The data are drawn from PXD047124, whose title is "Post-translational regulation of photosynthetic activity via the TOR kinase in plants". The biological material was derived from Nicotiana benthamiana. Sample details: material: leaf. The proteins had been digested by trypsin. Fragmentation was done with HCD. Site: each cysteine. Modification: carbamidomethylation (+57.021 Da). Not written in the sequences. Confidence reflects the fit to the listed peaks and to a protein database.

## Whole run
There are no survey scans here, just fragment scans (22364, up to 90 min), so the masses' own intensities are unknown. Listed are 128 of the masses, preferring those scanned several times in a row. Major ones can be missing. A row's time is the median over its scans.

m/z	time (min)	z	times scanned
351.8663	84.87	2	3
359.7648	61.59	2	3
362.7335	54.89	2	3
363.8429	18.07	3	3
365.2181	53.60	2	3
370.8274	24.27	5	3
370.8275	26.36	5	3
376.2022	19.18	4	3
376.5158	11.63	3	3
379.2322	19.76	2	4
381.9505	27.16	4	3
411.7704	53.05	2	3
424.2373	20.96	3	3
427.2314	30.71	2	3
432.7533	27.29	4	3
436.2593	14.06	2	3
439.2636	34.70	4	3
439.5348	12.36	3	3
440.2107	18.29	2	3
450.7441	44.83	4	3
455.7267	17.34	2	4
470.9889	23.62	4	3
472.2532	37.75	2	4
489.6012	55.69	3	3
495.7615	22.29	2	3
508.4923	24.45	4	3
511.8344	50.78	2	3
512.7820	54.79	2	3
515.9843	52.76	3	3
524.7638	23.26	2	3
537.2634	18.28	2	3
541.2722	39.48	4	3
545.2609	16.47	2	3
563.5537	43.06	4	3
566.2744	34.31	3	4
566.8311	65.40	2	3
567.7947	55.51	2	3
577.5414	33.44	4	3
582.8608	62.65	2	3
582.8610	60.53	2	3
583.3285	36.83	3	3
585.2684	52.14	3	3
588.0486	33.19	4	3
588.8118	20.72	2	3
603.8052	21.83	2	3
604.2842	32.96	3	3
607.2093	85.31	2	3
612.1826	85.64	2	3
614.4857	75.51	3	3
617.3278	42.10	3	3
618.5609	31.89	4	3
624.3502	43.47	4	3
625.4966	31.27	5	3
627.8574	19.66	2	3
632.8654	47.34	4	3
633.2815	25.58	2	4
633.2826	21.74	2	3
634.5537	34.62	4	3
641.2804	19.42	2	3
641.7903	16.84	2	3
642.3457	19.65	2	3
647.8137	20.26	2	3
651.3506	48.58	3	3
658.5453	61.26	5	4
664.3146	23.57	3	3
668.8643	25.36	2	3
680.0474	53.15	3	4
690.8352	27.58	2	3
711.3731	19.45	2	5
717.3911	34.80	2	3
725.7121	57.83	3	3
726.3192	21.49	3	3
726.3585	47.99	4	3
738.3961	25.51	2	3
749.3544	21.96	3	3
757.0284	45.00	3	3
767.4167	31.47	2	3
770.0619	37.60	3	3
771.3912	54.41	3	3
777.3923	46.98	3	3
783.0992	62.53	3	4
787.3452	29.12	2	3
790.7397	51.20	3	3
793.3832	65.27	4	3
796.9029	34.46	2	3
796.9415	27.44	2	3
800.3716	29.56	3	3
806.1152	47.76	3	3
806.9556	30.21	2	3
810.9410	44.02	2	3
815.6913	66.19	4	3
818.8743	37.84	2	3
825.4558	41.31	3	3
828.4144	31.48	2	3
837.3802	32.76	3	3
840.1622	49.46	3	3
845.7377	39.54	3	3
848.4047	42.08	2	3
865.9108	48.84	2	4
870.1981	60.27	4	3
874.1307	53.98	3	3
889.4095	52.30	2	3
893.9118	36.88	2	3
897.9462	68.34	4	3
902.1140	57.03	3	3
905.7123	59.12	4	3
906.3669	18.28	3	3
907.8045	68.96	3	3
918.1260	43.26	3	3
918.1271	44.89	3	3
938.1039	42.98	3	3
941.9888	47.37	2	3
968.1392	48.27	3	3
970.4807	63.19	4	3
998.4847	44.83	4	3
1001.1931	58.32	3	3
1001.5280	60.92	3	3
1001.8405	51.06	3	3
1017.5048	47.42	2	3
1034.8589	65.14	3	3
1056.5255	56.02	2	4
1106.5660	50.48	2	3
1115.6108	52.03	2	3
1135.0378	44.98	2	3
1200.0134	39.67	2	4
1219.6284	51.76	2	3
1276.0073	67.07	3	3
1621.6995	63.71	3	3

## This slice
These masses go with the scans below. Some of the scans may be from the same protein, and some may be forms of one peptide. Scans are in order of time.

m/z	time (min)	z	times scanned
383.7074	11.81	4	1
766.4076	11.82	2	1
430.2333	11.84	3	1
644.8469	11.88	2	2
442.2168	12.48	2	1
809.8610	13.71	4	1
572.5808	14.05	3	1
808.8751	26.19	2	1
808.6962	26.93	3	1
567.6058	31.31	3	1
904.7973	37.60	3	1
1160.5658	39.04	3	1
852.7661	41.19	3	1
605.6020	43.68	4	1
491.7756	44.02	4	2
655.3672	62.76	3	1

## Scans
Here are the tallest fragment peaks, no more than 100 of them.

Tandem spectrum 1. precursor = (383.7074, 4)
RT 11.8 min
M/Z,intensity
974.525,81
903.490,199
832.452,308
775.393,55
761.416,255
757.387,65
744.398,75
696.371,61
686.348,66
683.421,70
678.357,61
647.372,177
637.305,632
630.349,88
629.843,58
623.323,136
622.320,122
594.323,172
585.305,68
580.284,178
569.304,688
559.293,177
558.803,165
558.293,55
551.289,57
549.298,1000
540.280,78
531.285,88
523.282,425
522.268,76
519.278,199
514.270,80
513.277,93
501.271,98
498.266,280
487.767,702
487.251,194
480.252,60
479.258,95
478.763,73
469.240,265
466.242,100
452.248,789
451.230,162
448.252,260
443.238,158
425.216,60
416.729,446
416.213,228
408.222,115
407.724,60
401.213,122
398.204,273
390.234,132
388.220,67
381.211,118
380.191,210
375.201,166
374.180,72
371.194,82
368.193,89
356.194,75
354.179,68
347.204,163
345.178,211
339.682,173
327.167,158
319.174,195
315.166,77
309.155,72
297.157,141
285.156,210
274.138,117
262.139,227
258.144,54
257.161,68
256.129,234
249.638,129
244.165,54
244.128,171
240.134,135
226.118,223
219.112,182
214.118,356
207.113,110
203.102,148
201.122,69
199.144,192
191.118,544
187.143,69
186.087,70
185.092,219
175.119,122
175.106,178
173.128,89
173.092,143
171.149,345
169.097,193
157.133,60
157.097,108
Peak assignments: y2 at 262.139, y3 at 390.234, y4 at 519.278, y5 at 647.372, y6 at 761.416, y6++ at 381.211, y7 at 832.452, y7++ at 416.729, y8 at 903.490, y8++ at 452.248, y9 at 974.525, y9++ at 487.767, y10++ at 523.282, y11++ at 558.803, y12++ at 594.323, y13++ at 629.843, b2 at 203.102, b3 at 274.138, b4 at 345.178, b5 at 416.213, b6 at 487.251, b7 at 558.293, y2-H2O at 244.128, y4-H2O at 501.271, y5-NH3 at 630.349, y7-H2O++ at 407.724, y8-H2O++ at 443.238, y9-H2O++ at 478.763, y9-NH3++ at 479.258, b2-H2O at 185.092, b3-H2O at 256.129, b4-H2O at 327.167, b5-H2O at 398.204, b6-H2O at 469.240, b7-H2O at 540.280, b12-H2O++ at 498.266, a2 at 175.106, a5 at 388.220, int. TA at 173.092, int. AN at 186.087, int. AAA at 214.118, int. KE-H2O at 240.134, int. KE at 258.144, int. AAAA at 285.156, int. TAAA at 315.166
Proposed sequence: TTAAAAAAAANKEKDK
Probability: 99%
Other contenders: nothing close
Protein: Histone H2A (LOC104217304, A0A1U7VCM2, Nicotiana sylvestris)

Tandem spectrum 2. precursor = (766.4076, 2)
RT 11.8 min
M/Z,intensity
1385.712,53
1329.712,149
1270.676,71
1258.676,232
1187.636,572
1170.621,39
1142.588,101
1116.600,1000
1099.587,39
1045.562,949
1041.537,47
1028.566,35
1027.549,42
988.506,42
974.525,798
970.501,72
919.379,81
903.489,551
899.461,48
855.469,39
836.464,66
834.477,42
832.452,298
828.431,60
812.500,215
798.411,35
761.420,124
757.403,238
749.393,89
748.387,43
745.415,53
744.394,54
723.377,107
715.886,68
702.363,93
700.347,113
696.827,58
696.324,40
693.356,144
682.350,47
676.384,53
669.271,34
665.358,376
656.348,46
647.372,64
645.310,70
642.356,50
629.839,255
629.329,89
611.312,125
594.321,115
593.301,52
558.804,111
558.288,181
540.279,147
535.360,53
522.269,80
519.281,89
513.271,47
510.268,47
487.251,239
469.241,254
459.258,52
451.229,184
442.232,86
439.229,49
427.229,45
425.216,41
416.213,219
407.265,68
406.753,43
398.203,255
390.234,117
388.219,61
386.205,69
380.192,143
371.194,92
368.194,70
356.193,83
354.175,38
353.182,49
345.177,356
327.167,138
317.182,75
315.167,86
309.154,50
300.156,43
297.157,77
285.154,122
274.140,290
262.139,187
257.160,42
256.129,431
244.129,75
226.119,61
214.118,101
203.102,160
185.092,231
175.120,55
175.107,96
The same neutral mass as scan 1, in a different charge state and at about the same time. The peaks in common include that scan's y5, y6, y7, y8, y9, y11++, y12++ and y13++.
Peak assignments: y2 at 262.139, y3 at 390.234, y4 at 519.281, y5 at 647.372, y6 at 761.420, y7 at 832.452, y8 at 903.489, y9 at 974.525, y10 at 1045.562, y11 at 1116.600, y11++ at 558.804, y12 at 1187.636, y12++ at 594.321, y13 at 1258.676, y13++ at 629.839, y14 at 1329.712, y14++ at 665.358, y15++ at 715.886, b2 at 203.102, b3 at 274.140, b4 at 345.177, b5 at 416.213, b6 at 487.251, b7 at 558.288, b8 at 629.329, b13 at 1142.588, b14 at 1270.676, b15 at 1385.712, b15++ at 693.356, y2-H2O at 244.129, y6-NH3 at 744.394, y10-H2O at 1027.549, y12-NH3 at 1170.621, y14-H2O++ at 656.348, b2-H2O at 185.092, b3-H2O at 256.129, b4-H2O at 327.167, b5-H2O at 398.203, b6-H2O at 469.241, b7-H2O at 540.279, b8-H2O at 611.312, b9-H2O at 682.350, a2 at 175.107, a4 at 317.182, a5 at 388.219, a6 at 459.258, prec-H2O++ at 757.403, int. AAA at 214.118, int. AAAA at 285.154, int. TAAA at 315.167
Proposed sequence: TTAAAAAAAANKEKDK
Probability: 99%
Other contenders: nothing close
Protein: Histone H2A (LOC104217304, A0A1U7VCM2, Nicotiana sylvestris)

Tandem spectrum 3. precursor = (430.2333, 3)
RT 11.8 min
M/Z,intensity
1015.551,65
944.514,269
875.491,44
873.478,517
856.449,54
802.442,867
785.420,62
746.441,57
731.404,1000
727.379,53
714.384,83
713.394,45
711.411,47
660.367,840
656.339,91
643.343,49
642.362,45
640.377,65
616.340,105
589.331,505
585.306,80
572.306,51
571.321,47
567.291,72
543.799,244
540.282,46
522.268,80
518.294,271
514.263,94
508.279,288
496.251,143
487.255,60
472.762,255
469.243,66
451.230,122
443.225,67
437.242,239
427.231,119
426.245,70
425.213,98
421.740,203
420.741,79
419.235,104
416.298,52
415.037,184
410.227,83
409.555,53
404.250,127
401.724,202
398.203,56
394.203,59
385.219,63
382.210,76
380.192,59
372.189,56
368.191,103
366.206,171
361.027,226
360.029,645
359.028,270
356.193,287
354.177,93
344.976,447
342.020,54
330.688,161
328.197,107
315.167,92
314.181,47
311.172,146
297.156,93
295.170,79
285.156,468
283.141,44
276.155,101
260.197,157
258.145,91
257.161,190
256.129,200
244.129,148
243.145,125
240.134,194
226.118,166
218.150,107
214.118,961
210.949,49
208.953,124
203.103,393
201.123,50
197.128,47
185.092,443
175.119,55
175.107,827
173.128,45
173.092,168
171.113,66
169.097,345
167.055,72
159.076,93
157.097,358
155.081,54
Compared with scan 1, this peptide measures about 243.12 Da lighter. Recurring here: scan 1's b2 and b6. Moved by the same mass, divided by the ion's charge: that scan's y4 to 276.155 (y2 here), y5 to 404.250 (y3 here), y6 to 518.294 (y4 here), y7 to 589.331 (y5 here), y7++ to 295.170 (y5++ here).
Peak assignments: y2 at 276.155, y3 at 404.250, y4 at 518.294, y5 at 589.331, y5++ at 295.170, y6 at 660.367, y6++ at 330.688, y7 at 731.404, y7++ at 366.206, y8 at 802.442, y8++ at 401.724, y9 at 873.478, y9++ at 437.242, y10 at 944.514, y10++ at 472.762, y11 at 1015.551, y11++ at 508.279, y12++ at 543.799, b2 at 203.103, b6 at 487.255, y2-H2O at 258.145, y5-H2O at 571.321, y5-NH3 at 572.306, y6-H2O at 642.362, y6-NH3 at 643.343, y7-H2O at 713.394, y7-NH3 at 714.384, y8-NH3 at 785.420, y9-NH3 at 856.449, b2-H2O at 185.092, b3-H2O at 256.129, b5-H2O at 398.203, b6-H2O at 469.243, b7-H2O at 540.282, a2 at 175.107, int. TA-H2O at 155.081, int. TA at 173.092, int. AAA at 214.118, int. TAA-H2O at 226.118, int. NK at 243.145, int. TAA at 244.129, int. AAAA at 285.156, int. ANK at 314.181, int. TAAA at 315.167, int. NKE-H2O at 354.177, int. NKE at 372.189, int. AANK at 385.219, int. ANKE at 443.225
Proposed sequence: TTAAAAAAAANKEK
Probability: 99%
Other contenders: nothing close
Protein: Histone H2A (LOC104217304, A0A1U7VCM2, Nicotiana sylvestris)

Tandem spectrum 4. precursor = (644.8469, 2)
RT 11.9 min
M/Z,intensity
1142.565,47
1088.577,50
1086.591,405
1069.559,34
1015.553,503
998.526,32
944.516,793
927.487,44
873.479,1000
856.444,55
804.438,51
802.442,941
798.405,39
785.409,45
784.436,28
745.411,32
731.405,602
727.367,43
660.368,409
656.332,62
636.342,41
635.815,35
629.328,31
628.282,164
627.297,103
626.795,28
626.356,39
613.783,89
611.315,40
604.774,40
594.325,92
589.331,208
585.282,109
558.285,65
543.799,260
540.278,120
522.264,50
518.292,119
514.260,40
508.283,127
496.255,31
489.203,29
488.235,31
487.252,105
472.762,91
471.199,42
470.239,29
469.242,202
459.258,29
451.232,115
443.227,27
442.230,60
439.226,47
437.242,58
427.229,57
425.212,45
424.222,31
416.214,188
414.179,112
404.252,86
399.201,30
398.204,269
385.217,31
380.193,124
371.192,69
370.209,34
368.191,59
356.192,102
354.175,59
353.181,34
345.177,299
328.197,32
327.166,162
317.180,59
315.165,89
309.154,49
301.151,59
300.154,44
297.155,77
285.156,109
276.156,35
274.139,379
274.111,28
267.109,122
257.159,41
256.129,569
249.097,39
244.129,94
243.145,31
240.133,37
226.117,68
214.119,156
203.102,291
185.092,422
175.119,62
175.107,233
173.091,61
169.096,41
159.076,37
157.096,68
Same neutral mass as scan 3, in a different charge state and at about the same time. Recurring here: that scan's y8, y9, y9++, y10, y10++, y11, y11++ and y12++.
Peak assignments: y2 at 276.156, y3 at 404.252, y4 at 518.292, y5 at 589.331, y6 at 660.368, y7 at 731.405, y8 at 802.442, y9 at 873.479, y9++ at 437.242, y10 at 944.516, y10++ at 472.762, y11 at 1015.553, y11++ at 508.283, y12 at 1086.591, y12++ at 543.799, y13++ at 594.325, b2 at 203.102, b3 at 274.139, b4 at 345.177, b5 at 416.214, b6 at 487.252, b7 at 558.285, b8 at 629.328, y8-H2O at 784.436, y8-NH3 at 785.409, y10-NH3 at 927.487, y11-NH3 at 998.526, y12-NH3 at 1069.559, b2-H2O at 185.092, b3-H2O at 256.129, b4-H2O at 327.166, b5-H2O at 398.204, b6-H2O at 469.242, b7-H2O at 540.278, b8-H2O at 611.315, a2 at 175.107, a4 at 317.180, a6 at 459.258, int. TA at 173.091, int. AAA at 214.119, int. TAA-H2O at 226.117, int. NK at 243.145, int. TAA at 244.129, int. AAAA at 285.156, int. TAAA at 315.165, int. AANK at 385.217, int. ANKE at 443.227
Proposed sequence: TTAAAAAAAANKEK
Probability: 99%
Other contenders: nothing close
Protein: Histone H2A (LOC104217304, A0A1U7VCM2, Nicotiana sylvestris)

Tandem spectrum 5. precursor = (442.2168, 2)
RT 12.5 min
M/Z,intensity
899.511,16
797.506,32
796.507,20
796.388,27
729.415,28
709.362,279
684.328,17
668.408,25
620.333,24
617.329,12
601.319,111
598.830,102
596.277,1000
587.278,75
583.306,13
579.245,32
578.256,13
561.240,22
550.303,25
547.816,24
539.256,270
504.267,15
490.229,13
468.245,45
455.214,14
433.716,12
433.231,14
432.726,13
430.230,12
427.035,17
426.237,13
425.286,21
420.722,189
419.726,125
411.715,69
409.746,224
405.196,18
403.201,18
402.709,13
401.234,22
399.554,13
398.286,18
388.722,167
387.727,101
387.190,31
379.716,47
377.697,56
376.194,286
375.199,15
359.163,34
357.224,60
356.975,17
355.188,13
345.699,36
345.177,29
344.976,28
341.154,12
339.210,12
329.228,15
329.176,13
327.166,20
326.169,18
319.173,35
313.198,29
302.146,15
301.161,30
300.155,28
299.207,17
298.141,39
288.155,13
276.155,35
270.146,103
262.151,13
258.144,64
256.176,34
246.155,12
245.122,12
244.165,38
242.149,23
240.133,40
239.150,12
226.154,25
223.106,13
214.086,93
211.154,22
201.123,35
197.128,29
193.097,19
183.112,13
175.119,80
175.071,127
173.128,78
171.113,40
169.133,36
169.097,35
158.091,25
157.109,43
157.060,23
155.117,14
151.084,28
Peak assignments: y1 at 175.119, y2 at 262.151, y3 at 319.173, y4 at 376.194, y5 at 539.256, y6 at 596.277, y7 at 709.362, y7++ at 355.188, y8 at 796.388, b2 at 175.071, b3 at 288.155, b4 at 345.177, y1-H2O at 157.109, y1-NH3 at 158.091, y2-NH3 at 245.122, y3-H2O at 301.161, y3-NH3 at 302.146, y4-NH3 at 359.163, b2-H2O at 157.060, b3-H2O at 270.146, b4-H2O at 327.166, b5-H2O at 490.229, int. LG at 171.113, int. SL-CO at 173.128, int. SL-H2O at 183.112, int. SL at 201.123, int. SLG-H2O at 240.133, int. SLG at 258.144
Proposed sequence: SSLGYGGSR
Probability: 99%
Other contenders: nothing close
Protein: Heterogeneous nuclear ribonucleoprotein R-like isoform X1 (LOC104231744, A0A1U7X9H0, Nicotiana sylvestris)

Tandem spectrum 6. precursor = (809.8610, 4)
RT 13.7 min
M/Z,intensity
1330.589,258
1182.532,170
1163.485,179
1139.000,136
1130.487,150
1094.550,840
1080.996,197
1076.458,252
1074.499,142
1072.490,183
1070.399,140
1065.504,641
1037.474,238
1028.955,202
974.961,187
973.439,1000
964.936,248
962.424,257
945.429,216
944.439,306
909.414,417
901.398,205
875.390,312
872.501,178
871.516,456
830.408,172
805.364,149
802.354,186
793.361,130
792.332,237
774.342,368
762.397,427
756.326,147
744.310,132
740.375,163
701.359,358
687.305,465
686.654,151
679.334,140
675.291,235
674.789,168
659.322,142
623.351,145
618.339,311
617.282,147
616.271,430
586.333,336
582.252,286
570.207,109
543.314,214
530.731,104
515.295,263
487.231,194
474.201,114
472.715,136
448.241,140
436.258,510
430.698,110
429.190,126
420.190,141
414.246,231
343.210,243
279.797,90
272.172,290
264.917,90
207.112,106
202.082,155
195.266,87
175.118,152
Peak assignments: no assignments
Proposed sequence: not identified

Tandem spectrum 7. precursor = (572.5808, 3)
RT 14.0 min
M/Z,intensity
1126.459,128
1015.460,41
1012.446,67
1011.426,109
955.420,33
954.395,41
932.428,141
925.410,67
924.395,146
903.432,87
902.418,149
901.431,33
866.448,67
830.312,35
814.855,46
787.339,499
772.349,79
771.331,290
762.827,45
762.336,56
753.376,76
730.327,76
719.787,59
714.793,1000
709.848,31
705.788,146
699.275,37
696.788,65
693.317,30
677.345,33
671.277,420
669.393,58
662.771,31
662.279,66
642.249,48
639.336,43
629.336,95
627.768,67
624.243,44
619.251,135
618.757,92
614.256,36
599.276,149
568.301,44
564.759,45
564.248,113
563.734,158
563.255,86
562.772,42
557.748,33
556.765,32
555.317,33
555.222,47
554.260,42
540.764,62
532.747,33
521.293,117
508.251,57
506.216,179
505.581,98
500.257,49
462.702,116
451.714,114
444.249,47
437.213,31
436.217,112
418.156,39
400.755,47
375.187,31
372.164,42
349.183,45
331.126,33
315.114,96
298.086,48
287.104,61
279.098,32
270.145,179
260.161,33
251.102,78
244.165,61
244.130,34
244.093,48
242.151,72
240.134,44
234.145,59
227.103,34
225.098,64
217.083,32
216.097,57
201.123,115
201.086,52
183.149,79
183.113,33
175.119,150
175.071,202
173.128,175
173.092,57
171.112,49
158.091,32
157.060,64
Peak assignments: y1 at 175.119, y3 at 349.183, y4 at 436.217, y5 at 599.276, y6 at 730.327, y7 at 787.339, y8 at 924.395, y8++ at 462.702, y9 at 1011.426, y9++ at 506.216, y10 at 1126.459, y10++ at 563.734, y11++ at 627.768, y12++ at 671.277, y13++ at 714.793, y14++ at 771.331, y15++ at 814.855, b2 at 175.071, b4 at 375.187, y1-NH3 at 158.091, y10-NH3++ at 555.222, y11-H2O++ at 618.757, y11-NH3++ at 619.251, y12-H2O++ at 662.279, y12-NH3++ at 662.771, y13-H2O++ at 705.788, y14-H2O++ at 762.336, y14-NH3++ at 762.827, b2-H2O at 157.060, b3-H2O at 270.145, a3 at 260.161, int. SL-CO at 173.128, int. SL-H2O at 183.113, int. SL at 201.123, int. SQ at 216.097, int. SH at 225.098, int. QD at 244.093, int. YS at 251.102, int. SQD at 331.126, int. SSQD at 418.156
Proposed sequence: SSLSSQDSHGMYSSSR
Probability: 99%
Other contenders: nothing close
Protein: Heterogeneous nuclear ribonucleoprotein R-like isoform X1 (LOC104231744, A0A1U7X9H0, Nicotiana sylvestris)

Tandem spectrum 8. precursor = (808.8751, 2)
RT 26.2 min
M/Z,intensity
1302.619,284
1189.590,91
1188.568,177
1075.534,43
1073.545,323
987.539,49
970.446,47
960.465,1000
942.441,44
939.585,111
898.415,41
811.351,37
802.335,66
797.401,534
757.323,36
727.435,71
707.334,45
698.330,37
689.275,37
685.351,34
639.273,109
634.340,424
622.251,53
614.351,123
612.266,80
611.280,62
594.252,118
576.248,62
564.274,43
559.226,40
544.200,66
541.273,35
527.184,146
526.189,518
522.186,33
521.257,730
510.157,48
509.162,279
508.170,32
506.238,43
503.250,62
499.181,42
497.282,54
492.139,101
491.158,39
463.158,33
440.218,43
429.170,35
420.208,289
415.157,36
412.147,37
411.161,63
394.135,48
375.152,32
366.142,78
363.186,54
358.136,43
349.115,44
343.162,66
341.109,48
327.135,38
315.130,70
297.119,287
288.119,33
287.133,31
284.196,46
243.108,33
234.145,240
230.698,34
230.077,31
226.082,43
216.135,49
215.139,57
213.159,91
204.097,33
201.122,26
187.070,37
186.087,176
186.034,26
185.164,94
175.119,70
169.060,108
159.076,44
Peak assignments: y2 at 234.145, y3 at 363.186, y4 at 420.208, y5 at 521.257, y6 at 634.340, y7 at 797.401, y8 at 960.465, y9 at 1073.545, y10 at 1188.568, y11 at 1302.619, b2 at 187.070, b3 at 315.130, b4 at 429.170, b5 at 544.200, y2-H2O at 216.135, y5-H2O at 503.250, y12-NH3++ at 707.334, b2-H2O at 169.060, b3-H2O at 297.119, b4-H2O at 411.161, b4-NH3 at 412.147, b5-H2O at 526.189, b6-H2O at 639.273, b7-H2O at 802.335, a2 at 159.076, a3 at 287.133, int. GQ at 186.087, int. IT at 215.139, int. ND at 230.077, int. QN at 243.108, int. TGE at 288.119, int. YY at 327.135, int. NDI at 343.162, int. QND at 358.136, int. TGES at 375.152, int. GQND at 415.157, int. IYY at 440.218
Proposed sequence: EGQNDIYYITGESK
Probability: 99%
Other contenders: nothing close
Protein: Heat shock cognate protein 80-like (LOC104215281, A0A1U7VN87, Nicotiana sylvestris)

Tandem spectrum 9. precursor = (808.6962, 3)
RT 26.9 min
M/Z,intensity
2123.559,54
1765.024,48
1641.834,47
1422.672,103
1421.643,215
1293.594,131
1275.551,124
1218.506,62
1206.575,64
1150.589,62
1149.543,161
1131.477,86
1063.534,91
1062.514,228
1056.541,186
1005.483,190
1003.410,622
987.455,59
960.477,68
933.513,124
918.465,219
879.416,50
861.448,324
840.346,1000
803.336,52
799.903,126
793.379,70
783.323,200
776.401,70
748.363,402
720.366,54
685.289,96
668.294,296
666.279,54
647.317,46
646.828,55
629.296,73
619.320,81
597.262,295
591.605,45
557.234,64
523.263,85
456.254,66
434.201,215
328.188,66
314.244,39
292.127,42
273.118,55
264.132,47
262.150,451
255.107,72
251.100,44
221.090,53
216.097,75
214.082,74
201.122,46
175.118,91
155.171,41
Peak assignments: y1 at 175.118, y2 at 262.150, y4 at 434.201, y5 at 597.262, y6 at 668.294, y7 at 783.323, y8 at 840.346, y9 at 1003.410, y10 at 1131.477, y11 at 1218.506, b4 at 456.254, b5 at 619.320, b6 at 748.363, b7 at 861.448, b8 at 918.465, b9 at 1005.483, b10 at 1062.514, b11 at 1149.543, b12 at 1206.575, b13 at 1293.594, b13++ at 647.317, b14 at 1421.643, y10-H2O++ at 557.234, a6 at 720.366, int. SQ at 216.097, int. YG at 221.090, int. GSQ-H2O at 255.107, int. QY-CO at 264.132, int. GSQ at 273.118, int. QY at 292.127
Proposed sequence: ARLDYELGSGSGSQYGDAYGDSR
Probability: 99%
Other contenders: nothing close
Protein: Heterogeneous nuclear ribonucleoprotein R-like isoform X1 (LOC104231744, A0A1U7X9H0, Nicotiana sylvestris)

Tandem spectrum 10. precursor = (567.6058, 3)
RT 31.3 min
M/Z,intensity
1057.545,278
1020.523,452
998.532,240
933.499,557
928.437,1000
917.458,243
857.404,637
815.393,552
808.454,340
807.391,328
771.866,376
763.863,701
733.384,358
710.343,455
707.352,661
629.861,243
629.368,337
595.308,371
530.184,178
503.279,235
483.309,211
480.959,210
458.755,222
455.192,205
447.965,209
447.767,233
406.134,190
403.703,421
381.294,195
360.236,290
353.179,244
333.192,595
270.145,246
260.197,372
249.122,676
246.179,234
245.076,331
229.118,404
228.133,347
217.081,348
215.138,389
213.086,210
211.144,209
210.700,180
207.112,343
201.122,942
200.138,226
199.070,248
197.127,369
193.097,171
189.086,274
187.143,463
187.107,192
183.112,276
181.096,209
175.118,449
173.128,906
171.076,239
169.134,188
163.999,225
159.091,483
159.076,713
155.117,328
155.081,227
Peak assignments: y2 at 246.179, y3++ at 197.127, y5 at 595.308, y6 at 710.343, y7 at 857.404, y8 at 928.437, y12++ at 707.352, y13++ at 771.866, y14++ at 815.393, b2 at 159.076
Proposed sequence: ASEDELKAFDSDFVK
Probability: 99%
Other contenders: nothing close
Protein: SKP1-like protein (LOC104232002, A0A1U7XAB5, Nicotiana sylvestris)

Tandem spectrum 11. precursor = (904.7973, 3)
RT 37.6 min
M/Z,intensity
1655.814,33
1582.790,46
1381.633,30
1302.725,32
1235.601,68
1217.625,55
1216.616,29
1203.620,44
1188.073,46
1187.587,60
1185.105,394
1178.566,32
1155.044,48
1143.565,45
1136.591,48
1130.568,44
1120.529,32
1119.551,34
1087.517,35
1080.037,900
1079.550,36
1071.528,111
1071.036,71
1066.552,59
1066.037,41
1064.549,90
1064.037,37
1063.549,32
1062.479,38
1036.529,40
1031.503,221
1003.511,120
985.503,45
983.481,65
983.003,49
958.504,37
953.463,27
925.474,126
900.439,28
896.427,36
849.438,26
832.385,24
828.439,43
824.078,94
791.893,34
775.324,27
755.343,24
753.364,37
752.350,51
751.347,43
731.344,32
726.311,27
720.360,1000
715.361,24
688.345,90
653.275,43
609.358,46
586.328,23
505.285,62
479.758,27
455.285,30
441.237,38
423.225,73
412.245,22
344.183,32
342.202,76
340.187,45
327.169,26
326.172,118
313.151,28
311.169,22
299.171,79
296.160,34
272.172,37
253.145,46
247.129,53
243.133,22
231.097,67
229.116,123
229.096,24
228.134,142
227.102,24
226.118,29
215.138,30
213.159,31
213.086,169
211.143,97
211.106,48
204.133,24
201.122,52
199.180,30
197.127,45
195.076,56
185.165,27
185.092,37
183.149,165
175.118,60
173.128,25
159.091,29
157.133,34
Peak assignments: y1 at 175.118, y4 at 505.285, y4++ at 253.145, y9 at 958.504, y9++ at 479.758, y17++ at 925.474, y18++ at 983.003, y19++ at 1031.503, y20++ at 1080.037, y21++ at 1136.591, y22++ at 1185.105, b2 at 231.097, b3 at 344.183, b4 at 441.237, y20-H2O++ at 1071.036, y20-NH3++ at 1071.528, b2-H2O at 213.086, b3-H2O at 326.172, b4-H2O at 423.225, b10-H2O at 1003.511
Proposed sequence: ETLPLPPDASNTLYIEGLPADSSRR
Probability: 90%
Other contenders: nothing close
Protein: Uncharacterized protein LOC104218542 (LOC104218542, A0A1U7VR03, Nicotiana sylvestris)

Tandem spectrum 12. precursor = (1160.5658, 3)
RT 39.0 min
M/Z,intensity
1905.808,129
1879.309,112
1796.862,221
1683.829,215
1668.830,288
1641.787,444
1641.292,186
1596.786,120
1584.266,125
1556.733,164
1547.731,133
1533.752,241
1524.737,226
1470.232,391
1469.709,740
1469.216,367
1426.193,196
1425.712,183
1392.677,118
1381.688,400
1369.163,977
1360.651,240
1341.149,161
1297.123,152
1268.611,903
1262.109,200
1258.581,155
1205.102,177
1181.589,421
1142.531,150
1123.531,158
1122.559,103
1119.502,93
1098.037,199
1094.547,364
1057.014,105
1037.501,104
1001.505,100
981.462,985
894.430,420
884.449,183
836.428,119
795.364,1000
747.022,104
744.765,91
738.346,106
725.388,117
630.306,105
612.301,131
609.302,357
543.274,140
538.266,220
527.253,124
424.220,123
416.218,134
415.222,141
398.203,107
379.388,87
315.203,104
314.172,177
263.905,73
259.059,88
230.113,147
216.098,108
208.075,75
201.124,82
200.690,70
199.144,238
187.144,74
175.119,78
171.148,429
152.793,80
Peak assignments: y3 at 424.220, y4 at 538.266, y5 at 609.302, y6 at 738.346, y7 at 795.364, y8 at 894.430, y9 at 981.462, y10 at 1094.547, y11 at 1181.589, y12 at 1268.611, y13 at 1381.688, y15 at 1596.786, y16 at 1683.829, y20++ at 1122.559, y23++ at 1297.123, y25++ at 1369.163, y26++ at 1425.712, y27++ at 1469.216, y30++ at 1641.292, b2 at 199.144, b3 at 314.172, b4 at 415.222, b5 at 543.274, b6 at 630.306, b13 at 1392.677, b15 at 1668.830, b16 at 1796.862, y25-NH3++ at 1360.651, y28-NH3++ at 1524.737, b6-H2O at 612.301, b7-H2O at 725.388, b20-NH3++ at 1098.037, a2 at 171.148, int. SI at 201.124, int. QS at 216.098, int. TQ at 230.113, int. LQSS at 416.218, y27++ iso1 at 1469.709, y30++ iso1 at 1641.787
Proposed sequence: VVDTQSIGSAYDRYLQSSQLSSLSVGEANNYK
Probability: 99%
Other contenders: nothing close
Protein: Uncharacterized protein LOC104218542 (LOC104218542, A0A1U7VR03, Nicotiana sylvestris)

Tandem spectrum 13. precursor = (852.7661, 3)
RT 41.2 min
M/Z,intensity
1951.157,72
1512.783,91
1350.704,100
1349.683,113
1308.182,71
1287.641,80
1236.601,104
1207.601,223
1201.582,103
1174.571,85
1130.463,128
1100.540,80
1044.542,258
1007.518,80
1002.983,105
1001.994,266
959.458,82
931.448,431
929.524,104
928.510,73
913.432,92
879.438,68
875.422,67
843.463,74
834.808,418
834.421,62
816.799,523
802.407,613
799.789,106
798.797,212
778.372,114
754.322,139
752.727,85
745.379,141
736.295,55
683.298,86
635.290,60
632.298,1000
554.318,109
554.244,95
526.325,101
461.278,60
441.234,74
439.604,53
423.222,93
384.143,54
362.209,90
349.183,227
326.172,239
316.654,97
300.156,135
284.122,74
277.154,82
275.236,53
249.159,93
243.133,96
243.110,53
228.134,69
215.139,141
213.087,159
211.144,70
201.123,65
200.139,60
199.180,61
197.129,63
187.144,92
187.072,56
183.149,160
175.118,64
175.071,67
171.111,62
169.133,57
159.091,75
Relative to scan 11, this peptide measures about 156.09 Da lighter. Shared peaks include that scan's b4 and y1. Moved by the same mass, divided by the ion's charge: that scan's y4 to 349.183 (y3 here), y9 to 802.407 (y8 here), y20++ to 1001.994 (y19++ here).
Peak assignments: y1 at 175.118, y3 at 349.183, y6 at 632.298, y6++ at 316.654, y7 at 745.379, y8 at 802.407, y9 at 931.448, y10 at 1044.542, y11 at 1207.601, y19++ at 1001.994, b4 at 441.234, b5 at 554.318, b12 at 1236.601, b13 at 1349.683, b14 at 1512.783, y9-H2O at 913.432, b2-H2O at 213.087, b3-H2O at 326.172, b4-H2O at 423.222, a5 at 526.325, int. GL at 171.111, int. SS at 175.071, int. LP-CO at 183.149, int. DA at 187.072, int. TL-CO at 187.144, int. TL-H2O at 197.129, int. LP at 211.144, int. TL at 215.139, int. IE at 243.133, int. LY-CO at 249.159, int. LY at 277.154, int. PDA at 284.122, int. IEG at 300.156
Proposed sequence: ETLPLPPDASNTLYIEGLPADSSR
Probability: 90%
Other contenders: nothing close
Protein: Uncharacterized protein LOC104218542 (LOC104218542, A0A1U7VR03, Nicotiana sylvestris)

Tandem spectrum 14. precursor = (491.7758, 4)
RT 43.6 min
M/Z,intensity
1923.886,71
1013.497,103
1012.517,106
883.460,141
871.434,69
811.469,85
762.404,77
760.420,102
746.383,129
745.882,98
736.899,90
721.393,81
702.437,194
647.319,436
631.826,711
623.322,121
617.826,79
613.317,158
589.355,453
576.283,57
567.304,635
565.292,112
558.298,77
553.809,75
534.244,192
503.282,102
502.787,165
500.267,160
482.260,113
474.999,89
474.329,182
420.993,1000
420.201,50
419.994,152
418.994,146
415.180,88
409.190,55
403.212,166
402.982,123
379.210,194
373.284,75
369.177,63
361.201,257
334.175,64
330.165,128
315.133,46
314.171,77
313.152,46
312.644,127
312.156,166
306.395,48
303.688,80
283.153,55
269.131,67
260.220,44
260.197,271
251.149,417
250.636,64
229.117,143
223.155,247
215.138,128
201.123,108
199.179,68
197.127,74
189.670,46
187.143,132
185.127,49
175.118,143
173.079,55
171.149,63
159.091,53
Peak assignments: y2 at 260.197, y3 at 373.284, y3++ at 187.143, y4 at 474.329, y5 at 589.355, y6 at 702.437, y13++ at 736.899, b2 at 251.149, b3 at 379.210, b9++ at 502.787, b10++ at 567.304, b11++ at 631.826, b13++ at 745.882, b3-H2O at 361.201, b10-H2O++ at 558.298, b11-NH3++ at 623.322, a2 at 223.155, int. LA at 185.127, int. TL-H2O at 197.127, int. LD-CO at 201.123, int. TL at 215.138, int. LD at 229.117, int. LDT-H2O at 312.156, int. LDT at 330.165, b13++ iso1 at 746.383
Proposed sequence: HLQLAIRGDEELDTLIK
Probability: 99%
Other contenders: nothing close
Protein: Histone H2A (LOC104217304, A0A1U7VCM2, Nicotiana sylvestris)

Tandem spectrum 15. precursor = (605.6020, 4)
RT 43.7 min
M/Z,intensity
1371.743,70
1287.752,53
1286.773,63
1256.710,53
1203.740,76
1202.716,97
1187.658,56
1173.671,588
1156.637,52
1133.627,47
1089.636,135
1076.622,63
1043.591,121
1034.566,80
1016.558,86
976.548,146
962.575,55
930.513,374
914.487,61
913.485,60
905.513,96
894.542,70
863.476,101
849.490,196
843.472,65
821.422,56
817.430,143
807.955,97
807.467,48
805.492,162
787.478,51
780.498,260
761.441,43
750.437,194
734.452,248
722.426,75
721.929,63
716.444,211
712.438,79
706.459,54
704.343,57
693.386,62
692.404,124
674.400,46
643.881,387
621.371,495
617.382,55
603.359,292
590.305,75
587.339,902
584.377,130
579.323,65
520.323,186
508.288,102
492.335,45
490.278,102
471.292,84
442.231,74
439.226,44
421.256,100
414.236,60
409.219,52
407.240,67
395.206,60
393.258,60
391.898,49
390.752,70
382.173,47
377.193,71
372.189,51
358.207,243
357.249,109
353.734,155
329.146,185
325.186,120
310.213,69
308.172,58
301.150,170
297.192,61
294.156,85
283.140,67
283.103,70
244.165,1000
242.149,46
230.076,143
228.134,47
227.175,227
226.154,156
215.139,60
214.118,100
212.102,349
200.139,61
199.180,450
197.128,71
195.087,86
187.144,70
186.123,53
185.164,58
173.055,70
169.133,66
Peak assignments: y2 at 244.165, y3 at 357.249, y5 at 584.377, y6 at 712.438, y7 at 849.490, y8 at 962.575, y9 at 1076.622, y10 at 1173.671, y10++ at 587.339, y10+++ at 391.898, y11++ at 643.881, y13++ at 721.929, y14++ at 750.437, y15++ at 807.955, y16++ at 843.472, b2 at 227.175, b4 at 421.256, b5 at 520.323, b6 at 621.371, b7 at 734.452, b8 at 805.492, b11 at 1034.566, b12 at 1133.627, y2-H2O at 226.154, y10-NH3 at 1156.637, b6-H2O at 603.359, b7-H2O at 716.444, b8-H2O at 787.478, b11-H2O at 1016.558, a2 at 199.180, a4 at 393.258, a7 at 706.459, int. N[+0.9840]G at 173.055, int. TI-CO at 187.144, int. GH at 195.087, int. TI-H2O at 197.128, int. NI-CO at 200.139, int. PN at 212.102, int. GGV at 214.118, int. TI at 215.139, int. NI at 228.134, int. N[+0.9840]GG at 230.076, int. GHV at 294.156, int. LGH at 308.172, int. VLP at 310.213, int. LPN at 325.186, int. N[+0.9840]GGV at 329.146, int. GHVT at 395.206, int. LGHV at 407.240, int. PNIHQ at 590.305, int. PNIHQN at 704.343, y13++ iso1 at 722.426
Proposed sequence: LLGHVTIAN[+0.9840]GGVLPNIHQNLLPK
Probability: 98%
Other contenders: nothing close
Protein: Histone H2A (LOC104246844, A0A1U7YAA0, Nicotiana sylvestris)

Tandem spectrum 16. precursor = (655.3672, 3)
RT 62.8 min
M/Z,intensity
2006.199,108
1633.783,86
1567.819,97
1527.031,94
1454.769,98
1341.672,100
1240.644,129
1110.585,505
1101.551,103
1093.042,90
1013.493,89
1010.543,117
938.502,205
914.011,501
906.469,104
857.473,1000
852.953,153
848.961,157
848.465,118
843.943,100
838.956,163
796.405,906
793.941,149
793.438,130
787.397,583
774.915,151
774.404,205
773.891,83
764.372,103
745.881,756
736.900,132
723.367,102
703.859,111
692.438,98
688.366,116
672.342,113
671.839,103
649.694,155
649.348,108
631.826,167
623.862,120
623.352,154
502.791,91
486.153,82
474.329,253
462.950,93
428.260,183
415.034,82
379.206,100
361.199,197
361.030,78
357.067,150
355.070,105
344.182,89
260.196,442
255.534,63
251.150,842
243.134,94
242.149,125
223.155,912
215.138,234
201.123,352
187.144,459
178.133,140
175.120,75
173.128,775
Same neutral mass as scan 14, in a different charge state, but 19 min later. The peaks in common include that scan's b2, b3, b11++, b13++, y2, y3++, y4 and y13++.
Peak assignments: y2 at 260.196, y3++ at 187.144, y4 at 474.329, y13++ at 736.900, y14++ at 793.438, y15++ at 857.473, y16++ at 914.011, b2 at 251.150, b3 at 379.206, b11++ at 631.826, b12++ at 688.366, b13++ at 745.881, b14++ at 796.405, b15++ at 852.953, y13-H2O at 1454.769, y15-H2O++ at 848.465, y15-NH3++ at 848.961, b3-H2O at 361.199, b14-H2O++ at 787.397, b15-H2O++ at 843.943, a2 at 223.155, prec-NH3+++ at 649.694, int. TL at 215.138, int. LQ at 242.149, int. EL at 243.134, y14++ iso1 at 793.941
Proposed sequence: HLQLAIRGDEELDTLIK
Probability: 99%
Other contenders: nothing close
Protein: Histone H2A (LOC104217304, A0A1U7VCM2, Nicotiana sylvestris)

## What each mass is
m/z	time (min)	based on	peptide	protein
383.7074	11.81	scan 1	TTAAAAAAAANKEKDK	Histone H2A (A0A1U7VCM2)
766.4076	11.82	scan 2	TTAAAAAAAANKEKDK	Histone H2A (A0A1U7VCM2)
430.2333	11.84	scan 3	TTAAAAAAAANKEK	Histone H2A (A0A1U7VCM2)
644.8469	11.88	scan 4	TTAAAAAAAANKEK	Histone H2A (A0A1U7VCM2)
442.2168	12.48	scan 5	SSLGYGGSR	Heterogeneous nuclear ribonucleoprotein R-like isoform X1 (A0A1U7X9H0)
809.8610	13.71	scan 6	unknown	-
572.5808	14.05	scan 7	SSLSSQDSHGMYSSSR	Heterogeneous nuclear ribonucleoprotein R-like isoform X1 (A0A1U7X9H0)
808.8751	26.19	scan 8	EGQNDIYYITGESK	Heat shock cognate protein 80-like (A0A1U7VN87)
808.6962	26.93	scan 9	ARLDYELGSGSGSQYGDAYGDSR	Heterogeneous nuclear ribonucleoprotein R-like isoform X1 (A0A1U7X9H0)
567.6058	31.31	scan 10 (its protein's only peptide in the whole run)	ASEDELKAFDSDFVK	SKP1-like protein (A0A1U7XAB5) (rests on one peptide)
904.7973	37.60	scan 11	ETLPLPPDASNTLYIEGLPADSSRR	Uncharacterized protein LOC104218542 (A0A1U7VR03)
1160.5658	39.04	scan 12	VVDTQSIGSAYDRYLQSSQLSSLSVGEANNYK	Uncharacterized protein LOC104218542 (A0A1U7VR03)
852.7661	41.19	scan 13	ETLPLPPDASNTLYIEGLPADSSR	Uncharacterized protein LOC104218542 (A0A1U7VR03)
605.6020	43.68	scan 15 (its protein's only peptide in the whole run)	LLGHVTIAN[+0.9840]GGVLPNIHQNLLPK	Histone H2A (A0A1U7YAA0) (rests on one peptide)
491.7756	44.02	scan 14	HLQLAIRGDEELDTLIK	Histone H2A (A0A1U7VCM2)
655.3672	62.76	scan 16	HLQLAIRGDEELDTLIK	Histone H2A (A0A1U7VCM2)

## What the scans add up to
- Scans 1, 2, 3, 4, 14 and 16: 3 peptides of Histone H2A (LOC104217304, A0A1U7VCM2, Nicotiana sylvestris). These scans cover residues 14-29 and 101-117 of its 140 residues.
- Scans 5, 7 and 9: 3 peptides of Heterogeneous nuclear ribonucleoprotein R-like isoform X1 (LOC104231744, A0A1U7X9H0, Nicotiana sylvestris). These scans cover residues 679-701 and 705-729 of its 788 residues.
- Scans 11, 12 and 13: 3 peptides of Uncharacterized protein LOC104218542 (LOC104218542, A0A1U7VR03, Nicotiana sylvestris). These scans cover residues 58-89 and 141-165 of its 251 residues.